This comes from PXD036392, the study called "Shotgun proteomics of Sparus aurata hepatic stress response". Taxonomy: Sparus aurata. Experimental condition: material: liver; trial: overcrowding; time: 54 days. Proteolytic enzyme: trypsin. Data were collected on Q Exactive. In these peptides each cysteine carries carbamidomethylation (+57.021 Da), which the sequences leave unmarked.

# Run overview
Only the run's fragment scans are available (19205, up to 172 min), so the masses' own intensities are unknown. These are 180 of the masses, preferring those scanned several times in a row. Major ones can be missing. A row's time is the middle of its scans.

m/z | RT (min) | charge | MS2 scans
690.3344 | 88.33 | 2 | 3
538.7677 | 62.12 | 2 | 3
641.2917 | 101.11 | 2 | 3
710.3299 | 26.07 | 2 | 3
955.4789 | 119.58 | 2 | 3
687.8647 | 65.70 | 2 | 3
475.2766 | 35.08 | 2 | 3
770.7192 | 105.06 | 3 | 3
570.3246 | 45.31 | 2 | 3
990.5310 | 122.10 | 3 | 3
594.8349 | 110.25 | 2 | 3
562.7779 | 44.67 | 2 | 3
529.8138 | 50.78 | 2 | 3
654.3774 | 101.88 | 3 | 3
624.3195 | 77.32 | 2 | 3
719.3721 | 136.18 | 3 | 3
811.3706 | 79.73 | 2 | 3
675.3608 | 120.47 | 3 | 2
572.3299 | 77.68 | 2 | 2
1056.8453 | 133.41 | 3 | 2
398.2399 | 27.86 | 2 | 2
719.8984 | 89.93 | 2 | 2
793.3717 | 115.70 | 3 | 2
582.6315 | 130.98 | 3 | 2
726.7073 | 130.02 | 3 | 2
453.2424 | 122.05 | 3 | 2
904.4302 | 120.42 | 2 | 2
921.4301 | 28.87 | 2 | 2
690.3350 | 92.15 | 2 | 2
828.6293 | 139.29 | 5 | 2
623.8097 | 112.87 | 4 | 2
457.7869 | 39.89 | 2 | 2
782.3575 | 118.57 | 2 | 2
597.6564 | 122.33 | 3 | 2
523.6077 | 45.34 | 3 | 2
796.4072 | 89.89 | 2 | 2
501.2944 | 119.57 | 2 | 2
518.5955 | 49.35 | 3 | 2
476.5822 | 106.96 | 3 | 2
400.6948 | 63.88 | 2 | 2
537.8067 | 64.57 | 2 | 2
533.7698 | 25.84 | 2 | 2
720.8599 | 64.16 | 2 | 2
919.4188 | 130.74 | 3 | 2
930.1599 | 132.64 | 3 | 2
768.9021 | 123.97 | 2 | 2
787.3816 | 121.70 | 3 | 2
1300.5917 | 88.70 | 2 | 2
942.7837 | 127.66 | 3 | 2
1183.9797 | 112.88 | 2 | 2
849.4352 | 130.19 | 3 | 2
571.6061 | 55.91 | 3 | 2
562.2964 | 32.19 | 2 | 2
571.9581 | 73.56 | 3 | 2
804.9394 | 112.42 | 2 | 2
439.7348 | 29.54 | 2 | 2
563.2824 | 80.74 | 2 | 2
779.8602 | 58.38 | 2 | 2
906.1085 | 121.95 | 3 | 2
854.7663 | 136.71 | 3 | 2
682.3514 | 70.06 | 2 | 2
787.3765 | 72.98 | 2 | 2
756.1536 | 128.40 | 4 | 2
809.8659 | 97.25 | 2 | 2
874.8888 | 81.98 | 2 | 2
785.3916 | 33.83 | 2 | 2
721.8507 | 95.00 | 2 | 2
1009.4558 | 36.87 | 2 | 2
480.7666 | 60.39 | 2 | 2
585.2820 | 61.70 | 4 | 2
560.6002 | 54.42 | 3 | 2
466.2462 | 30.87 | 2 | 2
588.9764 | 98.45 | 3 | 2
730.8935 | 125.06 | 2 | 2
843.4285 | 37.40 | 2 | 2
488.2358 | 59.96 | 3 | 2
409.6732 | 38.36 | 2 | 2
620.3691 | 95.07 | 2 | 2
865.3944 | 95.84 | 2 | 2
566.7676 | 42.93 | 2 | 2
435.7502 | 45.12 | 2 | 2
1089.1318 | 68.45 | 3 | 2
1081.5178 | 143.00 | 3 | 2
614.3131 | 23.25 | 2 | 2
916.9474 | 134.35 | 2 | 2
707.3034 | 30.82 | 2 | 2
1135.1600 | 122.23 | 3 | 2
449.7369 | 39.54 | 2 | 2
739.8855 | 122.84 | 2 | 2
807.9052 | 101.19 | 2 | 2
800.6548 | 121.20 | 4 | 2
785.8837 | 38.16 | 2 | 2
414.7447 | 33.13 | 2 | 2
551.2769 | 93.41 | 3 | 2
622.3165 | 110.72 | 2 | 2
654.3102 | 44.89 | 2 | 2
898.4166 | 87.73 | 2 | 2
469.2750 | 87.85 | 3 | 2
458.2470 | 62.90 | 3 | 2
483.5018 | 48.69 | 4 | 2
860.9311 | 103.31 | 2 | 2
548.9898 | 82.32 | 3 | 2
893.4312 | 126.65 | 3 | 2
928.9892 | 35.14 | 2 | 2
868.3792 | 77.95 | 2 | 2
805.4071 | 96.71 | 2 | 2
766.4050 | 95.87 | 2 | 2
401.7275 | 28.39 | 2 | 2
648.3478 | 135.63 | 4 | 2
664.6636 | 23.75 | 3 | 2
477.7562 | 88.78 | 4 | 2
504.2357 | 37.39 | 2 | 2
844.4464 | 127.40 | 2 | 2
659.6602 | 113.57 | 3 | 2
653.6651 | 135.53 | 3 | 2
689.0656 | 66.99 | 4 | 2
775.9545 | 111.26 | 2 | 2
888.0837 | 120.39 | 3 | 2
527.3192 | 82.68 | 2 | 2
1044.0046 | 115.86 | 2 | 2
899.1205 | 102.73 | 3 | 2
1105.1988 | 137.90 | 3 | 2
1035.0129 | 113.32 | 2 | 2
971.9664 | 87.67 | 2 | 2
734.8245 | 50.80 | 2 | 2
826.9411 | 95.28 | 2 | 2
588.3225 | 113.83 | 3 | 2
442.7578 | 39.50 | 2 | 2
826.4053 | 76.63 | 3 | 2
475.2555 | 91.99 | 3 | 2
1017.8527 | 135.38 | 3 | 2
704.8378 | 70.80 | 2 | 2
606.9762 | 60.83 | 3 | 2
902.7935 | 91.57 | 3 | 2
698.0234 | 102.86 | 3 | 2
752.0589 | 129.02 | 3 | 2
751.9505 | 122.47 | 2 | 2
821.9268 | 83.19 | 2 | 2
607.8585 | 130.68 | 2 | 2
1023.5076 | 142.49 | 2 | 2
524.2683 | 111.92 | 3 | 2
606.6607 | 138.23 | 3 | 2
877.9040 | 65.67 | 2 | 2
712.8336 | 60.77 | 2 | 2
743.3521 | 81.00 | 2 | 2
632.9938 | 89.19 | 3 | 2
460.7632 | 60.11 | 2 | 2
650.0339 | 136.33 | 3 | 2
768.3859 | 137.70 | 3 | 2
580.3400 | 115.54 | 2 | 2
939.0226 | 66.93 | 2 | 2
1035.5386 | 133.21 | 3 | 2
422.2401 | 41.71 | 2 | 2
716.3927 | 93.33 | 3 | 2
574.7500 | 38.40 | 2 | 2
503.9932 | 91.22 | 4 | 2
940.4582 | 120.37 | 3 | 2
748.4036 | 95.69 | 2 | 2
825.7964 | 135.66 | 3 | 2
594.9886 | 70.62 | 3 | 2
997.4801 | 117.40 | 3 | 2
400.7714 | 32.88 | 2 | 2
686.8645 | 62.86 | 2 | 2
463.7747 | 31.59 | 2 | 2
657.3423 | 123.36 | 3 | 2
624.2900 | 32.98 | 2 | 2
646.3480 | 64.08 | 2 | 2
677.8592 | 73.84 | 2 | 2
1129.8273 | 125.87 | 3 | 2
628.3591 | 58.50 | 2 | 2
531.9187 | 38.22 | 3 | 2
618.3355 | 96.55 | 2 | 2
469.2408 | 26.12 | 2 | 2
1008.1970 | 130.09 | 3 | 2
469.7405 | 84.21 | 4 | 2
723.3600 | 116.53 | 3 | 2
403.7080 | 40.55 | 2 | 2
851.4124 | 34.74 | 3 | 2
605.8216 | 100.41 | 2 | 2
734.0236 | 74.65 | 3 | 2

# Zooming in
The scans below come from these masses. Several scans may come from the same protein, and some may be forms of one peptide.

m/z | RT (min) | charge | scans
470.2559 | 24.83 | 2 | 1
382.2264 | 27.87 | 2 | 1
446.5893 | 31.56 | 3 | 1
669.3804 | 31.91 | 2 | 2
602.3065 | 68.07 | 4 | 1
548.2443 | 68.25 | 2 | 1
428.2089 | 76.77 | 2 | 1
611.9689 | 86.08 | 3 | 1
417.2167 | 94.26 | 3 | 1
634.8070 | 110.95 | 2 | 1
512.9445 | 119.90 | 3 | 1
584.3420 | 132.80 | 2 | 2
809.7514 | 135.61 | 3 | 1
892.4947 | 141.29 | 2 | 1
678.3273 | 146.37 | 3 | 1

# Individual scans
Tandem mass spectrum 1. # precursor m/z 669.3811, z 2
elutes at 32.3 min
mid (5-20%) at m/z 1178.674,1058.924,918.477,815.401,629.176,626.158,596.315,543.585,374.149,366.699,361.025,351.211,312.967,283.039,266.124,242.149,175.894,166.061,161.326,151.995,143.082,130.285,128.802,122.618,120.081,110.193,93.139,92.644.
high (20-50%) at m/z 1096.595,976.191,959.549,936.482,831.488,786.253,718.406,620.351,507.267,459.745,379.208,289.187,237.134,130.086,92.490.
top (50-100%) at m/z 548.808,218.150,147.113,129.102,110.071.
Potential peptides: {"AAVHQLTQSLAAK": "almost certain"}
Source protein: Dihydropteridine reductase (QDPR, A0A671W1N9)
Interpreted peaks:
  147.113 y1
  218.150 y2
  289.187 y3
  718.406 y7
  831.488 y8
  959.549 y9
  548.808 y10++
  143.082 b2
  242.149 b3
  379.208 b4
  507.267 b5
  620.351 b6
  936.482 b9
  129.102 y1-H2O
  130.086 y1-NH3
  918.477 b9-H2O
  459.745 b9-H2O++
  351.211 a4
  237.134 internal VH
  266.124 internal HQ
  110.071 imm(H)

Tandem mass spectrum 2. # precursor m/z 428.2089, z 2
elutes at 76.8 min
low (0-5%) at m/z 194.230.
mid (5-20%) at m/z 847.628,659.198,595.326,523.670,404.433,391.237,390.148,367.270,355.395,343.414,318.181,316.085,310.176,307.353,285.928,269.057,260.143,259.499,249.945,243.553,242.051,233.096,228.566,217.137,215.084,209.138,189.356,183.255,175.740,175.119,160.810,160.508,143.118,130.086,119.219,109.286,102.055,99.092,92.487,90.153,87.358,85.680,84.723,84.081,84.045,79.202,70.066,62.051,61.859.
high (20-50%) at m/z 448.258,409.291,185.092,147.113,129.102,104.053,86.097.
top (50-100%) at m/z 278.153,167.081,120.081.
Potential peptides: {"EMFGIMK": "highly likely"}
Source protein: Cytochrome P450 3A (LOC115579252, A0A671TVE8)
Interpreted peaks:
  147.113 y1
  278.153 y2
  391.237 y3
  448.258 y4
  595.326 y5
  129.102 y1-H2O
  130.086 y1-NH3
  260.143 y2-H2O
  390.148 b3-H2O
  102.055 a1
  233.096 a2
  318.181 internal FGI
  84.045 imm(E-H2O)
  84.081 imm(K-NH3)
  86.097 imm(L/I)
  104.053 imm(M)
  120.081 imm(F)

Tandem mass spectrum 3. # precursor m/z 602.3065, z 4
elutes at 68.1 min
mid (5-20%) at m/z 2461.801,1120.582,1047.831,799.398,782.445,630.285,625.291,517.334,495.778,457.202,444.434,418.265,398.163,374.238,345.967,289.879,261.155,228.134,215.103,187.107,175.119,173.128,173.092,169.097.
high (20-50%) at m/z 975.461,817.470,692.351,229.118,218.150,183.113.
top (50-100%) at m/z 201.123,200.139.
Potential peptides: {"NIDNPAIADVYTEHAHQVTVAK": "highly likely"}
Source protein: WD repeat domain 1 (WDR1, A0A671UEA4)
Interpreted peaks:
  218.150 y2
  418.265 y4
  517.334 y5
  782.445 y7
  495.778 y9++
  692.351 y12++
  799.398 y14++
  228.134 b2
  457.202 b4
  625.291 b6
  201.123 y2-NH3
  200.139 a2
  169.097 internal PA
  187.107 internal DV-CO
  215.103 internal DV
  229.118 internal ID
  398.163 internal DNPA

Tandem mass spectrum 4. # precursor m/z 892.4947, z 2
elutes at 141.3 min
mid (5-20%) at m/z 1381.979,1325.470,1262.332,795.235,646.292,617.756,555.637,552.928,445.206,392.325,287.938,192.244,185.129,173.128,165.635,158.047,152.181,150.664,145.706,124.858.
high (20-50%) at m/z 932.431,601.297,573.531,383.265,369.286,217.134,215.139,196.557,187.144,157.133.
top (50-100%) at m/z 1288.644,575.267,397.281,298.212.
Potential peptides: {"ALIVVPFAEGVIPDESK": "highly likely"}
Source protein: Serine and arginine rich splicing factor 11 (SRSF11, A0A671Z3N8)
Interpreted peaks:
  575.267 y5
  1288.644 y12
  185.129 b2
  298.212 b3
  397.281 b4
  157.133 a2
  369.286 a4
  445.206 internal PFAE
  601.297 internal PFAEGV

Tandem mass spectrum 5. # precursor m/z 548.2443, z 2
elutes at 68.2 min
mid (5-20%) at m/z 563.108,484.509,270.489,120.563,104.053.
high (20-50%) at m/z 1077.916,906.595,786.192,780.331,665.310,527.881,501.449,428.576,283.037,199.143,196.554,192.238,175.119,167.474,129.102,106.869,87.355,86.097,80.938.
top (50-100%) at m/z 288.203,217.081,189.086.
Potential peptides: {"SEVDMMDIR": "almost certain"}
Source protein: Annexin (ANXA5, A0A671YXJ0)
Interpreted peaks:
  175.119 y1
  288.203 y2
  665.310 y5
  780.331 y6
  217.081 b2
  189.086 a2
  86.097 imm(L/I)
  104.053 imm(M)

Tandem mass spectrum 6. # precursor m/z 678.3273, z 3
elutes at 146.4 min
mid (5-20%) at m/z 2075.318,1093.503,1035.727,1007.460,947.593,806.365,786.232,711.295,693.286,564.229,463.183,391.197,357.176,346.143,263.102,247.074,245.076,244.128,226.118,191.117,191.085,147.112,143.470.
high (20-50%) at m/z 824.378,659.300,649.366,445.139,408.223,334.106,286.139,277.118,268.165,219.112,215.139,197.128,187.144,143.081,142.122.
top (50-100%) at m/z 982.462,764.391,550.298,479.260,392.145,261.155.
Potential peptides: {"ITAFEDFVQSMDVAAFNK": "almost certain"}
Source protein: Elongation factor 1-beta (EEF1B2, A0A671YXD7)
Interpreted peaks:
  147.112 y1
  261.155 y2
  408.223 y3
  479.260 y4
  550.298 y5
  649.366 y6
  764.391 y7
  982.462 y9
  215.139 b2
  824.378 b7
  244.128 y2-NH3
  391.197 y3-NH3
  1093.503 y10-NH3
  197.128 b2-H2O
  268.165 b3-H2O
  659.300 b6-H2O
  806.365 b7-H2O
  187.144 a2
  143.081 internal AA
  191.117 internal AF-CO
  219.112 internal AF
  245.076 internal ED
  247.074 internal MD
  263.102 internal DF
  277.118 internal FE
  286.139 internal DVA
  334.106 internal SMD
  346.143 internal MDV
  357.176 internal DVAA
  392.145 internal FED
  463.183 internal AFED

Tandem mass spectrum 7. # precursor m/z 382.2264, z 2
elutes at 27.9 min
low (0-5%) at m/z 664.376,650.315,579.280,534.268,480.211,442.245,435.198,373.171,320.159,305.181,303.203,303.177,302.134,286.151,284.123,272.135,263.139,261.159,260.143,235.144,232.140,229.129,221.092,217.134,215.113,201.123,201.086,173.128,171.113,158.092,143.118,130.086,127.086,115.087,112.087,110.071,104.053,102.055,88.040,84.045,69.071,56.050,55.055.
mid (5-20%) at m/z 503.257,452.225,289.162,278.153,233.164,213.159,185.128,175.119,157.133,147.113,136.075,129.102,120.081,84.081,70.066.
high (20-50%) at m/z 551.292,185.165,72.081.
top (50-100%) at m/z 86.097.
Potential peptides: {"VIVYGGR": "almost certain"}
Source protein: Dihydropteridine reductase (QDPR, A0A671W1N9)
Interpreted peaks:
  175.119 y1
  232.140 y2
  289.162 y3
  452.225 y4
  551.292 y5
  664.376 y6
  213.159 b2
  158.092 y1-NH3
  215.113 y2-NH3
  272.135 y3-NH3
  435.198 y4-NH3
  534.268 y5-NH3
  185.165 a2
  221.092 internal YG
  235.144 internal VY-CO
  263.139 internal VY
  320.159 internal VYG
  72.081 imm(V)
  86.097 imm(L/I)
  112.087 imm(R-NH3)
  136.075 imm(Y)

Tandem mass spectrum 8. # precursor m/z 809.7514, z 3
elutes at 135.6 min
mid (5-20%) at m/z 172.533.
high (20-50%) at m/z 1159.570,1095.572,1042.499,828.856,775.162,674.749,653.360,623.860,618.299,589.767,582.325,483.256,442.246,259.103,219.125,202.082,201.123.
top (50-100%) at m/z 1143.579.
Potential peptides: {"NSGM(ox)PSGAVAVAILPVTLDTPMNR": "less likely", "NSGMPSGAVAVAILPVTLDTPM(ox)NR": "less likely"}
The peaks do not settle the modification site.
Source protein: Dihydropteridine reductase (QDPR, A0A671W1N9), if the peptide is right
Interpreted peaks for the leading candidate:
  618.299 y5
  1143.579 y10
  202.082 b2
  259.103 b3
  483.256 internal PSGAVA

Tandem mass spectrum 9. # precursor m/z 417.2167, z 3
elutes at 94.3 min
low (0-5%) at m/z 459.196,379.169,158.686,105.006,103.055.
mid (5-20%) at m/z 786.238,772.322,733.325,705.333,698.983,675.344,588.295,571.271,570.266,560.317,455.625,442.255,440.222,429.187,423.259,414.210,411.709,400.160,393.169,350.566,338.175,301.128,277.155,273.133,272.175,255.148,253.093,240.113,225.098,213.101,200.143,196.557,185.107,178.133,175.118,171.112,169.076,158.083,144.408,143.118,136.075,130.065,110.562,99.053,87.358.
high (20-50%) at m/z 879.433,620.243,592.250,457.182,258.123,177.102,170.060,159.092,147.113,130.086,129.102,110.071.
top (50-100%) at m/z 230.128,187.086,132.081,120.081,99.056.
Potential peptides: {"AWLGFDHYIK": "almost certain"}
Source protein: Neutral cholesterol ester hydrolase 1 (nceh1a, A0A671WPV2)
Interpreted peaks:
  147.113 y1
  423.259 y3
  560.317 y4
  675.344 y5
  338.175 y5++
  411.709 y6++
  879.433 y7
  440.222 y7++
  258.123 b2
  129.102 y1-H2O
  130.086 y1-NH3
  240.113 b2-H2O
  230.128 a2
  400.160 internal FDH
  414.210 internal HYI
  457.182 internal GFDH
  110.071 imm(H)
  120.081 imm(F)
  136.075 imm(Y)
  159.092 imm(W)

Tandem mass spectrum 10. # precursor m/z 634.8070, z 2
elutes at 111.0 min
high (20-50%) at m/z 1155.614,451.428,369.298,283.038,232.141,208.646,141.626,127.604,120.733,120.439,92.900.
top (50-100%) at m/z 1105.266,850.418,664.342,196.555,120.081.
Potential peptides: {"YGPTWGIFDGR": "highly likely"}
Source protein: Cytochrome P450 3A (LOC115579252, A0A671TVE8)
Interpreted peaks:
  232.141 y2
  664.342 y6
  850.418 y7
  120.081 imm(F)

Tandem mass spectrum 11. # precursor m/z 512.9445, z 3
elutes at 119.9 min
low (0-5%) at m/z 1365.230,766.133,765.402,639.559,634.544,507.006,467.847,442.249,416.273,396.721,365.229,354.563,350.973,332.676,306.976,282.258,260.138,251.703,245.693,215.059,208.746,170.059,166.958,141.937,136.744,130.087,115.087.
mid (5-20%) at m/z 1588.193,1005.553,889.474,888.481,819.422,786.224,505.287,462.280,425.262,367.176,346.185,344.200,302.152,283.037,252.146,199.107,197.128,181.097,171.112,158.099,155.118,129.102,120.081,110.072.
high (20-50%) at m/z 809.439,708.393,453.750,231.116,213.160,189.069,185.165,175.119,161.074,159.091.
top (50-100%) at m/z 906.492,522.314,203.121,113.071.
Potential peptides: {"GMIVMVPTWPLHR": "almost certain"}
Source protein: Cytochrome P450 3A (LOC115579252, A0A671TVE8)
Interpreted peaks:
  175.119 y1
  425.262 y3
  522.314 y4
  708.393 y5
  809.439 y6
  906.492 y7
  453.750 y7++
  1005.553 y8
  189.069 b2
  302.152 b3
  505.287 y4-NH3
  346.185 y5-NH3++
  888.481 y7-H2O
  889.474 y7-NH3
  161.074 a2
  171.112 internal PT-CO
  181.097 internal PT-H2O
  185.165 internal IV-CO
  197.128 internal VP
  199.107 internal PT
  203.121 internal VM-CO
  213.160 internal IV
  231.116 internal VM
  344.200 internal MIV
  110.072 imm(H)
  159.091 imm(W)

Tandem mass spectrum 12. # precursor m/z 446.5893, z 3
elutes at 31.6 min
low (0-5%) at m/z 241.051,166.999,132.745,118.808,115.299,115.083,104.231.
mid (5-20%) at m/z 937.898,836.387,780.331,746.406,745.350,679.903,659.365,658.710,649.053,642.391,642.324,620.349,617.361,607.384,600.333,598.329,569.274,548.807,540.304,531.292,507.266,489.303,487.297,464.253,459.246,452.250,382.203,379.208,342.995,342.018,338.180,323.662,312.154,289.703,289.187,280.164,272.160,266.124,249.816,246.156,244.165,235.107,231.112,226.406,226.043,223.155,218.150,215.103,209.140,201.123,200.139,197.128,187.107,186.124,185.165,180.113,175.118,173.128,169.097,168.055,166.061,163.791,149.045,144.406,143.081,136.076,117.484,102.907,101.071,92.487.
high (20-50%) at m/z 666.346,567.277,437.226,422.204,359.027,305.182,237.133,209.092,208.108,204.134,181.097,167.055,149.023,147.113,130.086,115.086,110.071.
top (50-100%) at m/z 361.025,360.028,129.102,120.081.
The same neutral mass as scan 1, in a different charge state. Recurring here: scan 1's b2, b4, b5, b6, y1, y2, y3 and y10++.
Potential peptides: {"AAVHQLTQSLAAK": "almost certain"}
Source protein: Dihydropteridine reductase (QDPR, A0A671W1N9)
Interpreted peaks:
  147.113 y1
  218.150 y2
  289.187 y3
  489.303 y5
  617.361 y6
  548.807 y10++
  143.081 b2
  379.208 b4
  507.266 b5
  620.349 b6
  129.102 y1-H2O
  130.086 y1-NH3
  200.139 y2-H2O
  201.123 y2-NH3
  272.160 y3-NH3
  600.333 y6-NH3
  115.086 a2
  101.071 imm(Q)
  110.071 imm(H)

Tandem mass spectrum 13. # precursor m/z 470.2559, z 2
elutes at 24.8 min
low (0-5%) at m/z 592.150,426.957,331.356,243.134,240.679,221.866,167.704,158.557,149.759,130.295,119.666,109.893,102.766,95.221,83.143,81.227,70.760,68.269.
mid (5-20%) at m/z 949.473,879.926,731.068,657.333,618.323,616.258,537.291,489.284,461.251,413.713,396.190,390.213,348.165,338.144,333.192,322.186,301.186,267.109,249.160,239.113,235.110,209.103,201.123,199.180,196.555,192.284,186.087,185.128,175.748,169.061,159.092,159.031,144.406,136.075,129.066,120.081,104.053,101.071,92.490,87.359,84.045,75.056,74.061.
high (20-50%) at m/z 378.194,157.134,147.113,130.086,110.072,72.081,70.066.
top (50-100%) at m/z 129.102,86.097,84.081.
Potential peptides: {"LAHEVGWK": "almost certain"}
Source protein: Large ribosomal subunit protein uL13 (RPL13A, A0A671TW57)
Interpreted peaks:
  147.113 y1
  333.192 y2
  390.213 y3
  489.284 y4
  618.323 y5
  378.194 y6++
  413.713 y7++
  185.128 b2
  322.186 b3
  129.102 y1-H2O
  130.086 y1-NH3
  157.134 a2
  461.251 precursor-H2O++
  209.103 internal AH
  239.113 internal HE-CO
  267.109 internal HE
  338.144 internal AHE
  72.081 imm(V)
  84.045 imm(E-H2O)
  84.081 imm(K-NH3)
  86.097 imm(L/I)
  110.072 imm(H)
  159.092 imm(W)

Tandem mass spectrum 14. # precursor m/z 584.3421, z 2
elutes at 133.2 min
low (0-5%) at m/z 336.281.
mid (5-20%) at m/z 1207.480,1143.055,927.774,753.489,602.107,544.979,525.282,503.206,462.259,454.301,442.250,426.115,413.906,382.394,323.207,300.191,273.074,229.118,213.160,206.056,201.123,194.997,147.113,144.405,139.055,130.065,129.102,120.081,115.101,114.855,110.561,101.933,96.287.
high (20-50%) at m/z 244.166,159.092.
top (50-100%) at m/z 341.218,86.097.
Potential peptides: {"LDWSVLLPPK": "almost certain"}
Source protein: Neutral cholesterol ester hydrolase 1 (nceh1a, A0A671WPV2)
Interpreted peaks:
  147.113 y1
  244.166 y2
  341.218 y3
  454.301 y4
  753.489 y7
  229.118 b2
  129.102 y1-H2O
  323.207 y3-H2O
  201.123 a2
  213.160 internal VL
  300.191 internal SVL
  86.097 imm(L/I)
  159.092 imm(W)

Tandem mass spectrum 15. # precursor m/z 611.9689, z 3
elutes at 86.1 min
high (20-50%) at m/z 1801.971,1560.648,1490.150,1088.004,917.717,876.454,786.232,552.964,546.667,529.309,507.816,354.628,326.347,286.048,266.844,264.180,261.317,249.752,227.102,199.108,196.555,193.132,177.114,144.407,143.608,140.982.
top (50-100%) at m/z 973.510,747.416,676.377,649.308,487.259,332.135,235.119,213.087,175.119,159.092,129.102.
Potential peptides: {"HPDLWPDPEAFKPER": "almost certain"}
Source protein: Cytochrome P450 3A (LOC115579252, A0A671TVE8)
Interpreted peaks:
  175.119 y1
  529.309 y4
  676.377 y5
  747.416 y6
  876.454 y7
  973.510 y8
  487.259 y8++
  235.119 b2
  649.308 b5
  332.135 b3-H2O
  199.108 internal PE-CO
  213.087 internal PD
  227.102 internal PE
  159.092 imm(W)

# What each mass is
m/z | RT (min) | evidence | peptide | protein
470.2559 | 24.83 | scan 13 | LAHEVGWK | RPL13A
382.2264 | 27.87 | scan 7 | VIVYGGR | QDPR
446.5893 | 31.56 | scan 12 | AAVHQLTQSLAAK | QDPR
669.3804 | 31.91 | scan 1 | AAVHQLTQSLAAK | QDPR
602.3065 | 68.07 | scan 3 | NIDNPAIADVYTEHAHQVTVAK | WDR1
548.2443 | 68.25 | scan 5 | SEVDMMDIR | ANXA5
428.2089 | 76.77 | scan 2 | EMFGIMK | Cytochrome P450 3A (A0A671TVE8)
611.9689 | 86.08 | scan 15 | HPDLWPDPEAFKPER | Cytochrome P450 3A (A0A671TVE8)
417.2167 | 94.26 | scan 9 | AWLGFDHYIK | nceh1a
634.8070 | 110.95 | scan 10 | YGPTWGIFDGR | Cytochrome P450 3A (A0A671TVE8)
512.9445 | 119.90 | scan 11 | GMIVMVPTWPLHR | Cytochrome P450 3A (A0A671TVE8)
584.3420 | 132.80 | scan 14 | LDWSVLLPPK | nceh1a
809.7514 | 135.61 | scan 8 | NSGM(ox)PSGAVAVAILPVTLDTPMNR (only a guess) | QDPR, if the peptide is right
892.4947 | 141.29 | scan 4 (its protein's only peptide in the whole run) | ALIVVPFAEGVIPDESK | SRSF11 (rests on one peptide)
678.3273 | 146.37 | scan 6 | ITAFEDFVQSMDVAAFNK | EEF1B2

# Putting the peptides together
- Scans 1, 7 and 12: 2 peptides of Dihydropteridine reductase (QDPR, A0A671W1N9). These scans cover residues 25-31 and 167-179 of its 255 residues. Scan 8 may belong here too.
- Scans 2, 10, 11 and 15: 4 peptides of Cytochrome P450 3A (LOC115579252, A0A671TVE8). These scans cover residues 68-78, 144-150 and 394-421 of its 512 residues.
- Scans 9 and 14: 2 peptides of Neutral cholesterol ester hydrolase 1 (nceh1a, A0A671WPV2). These scans cover residues 52-61 and 293-302 of its 415 residues.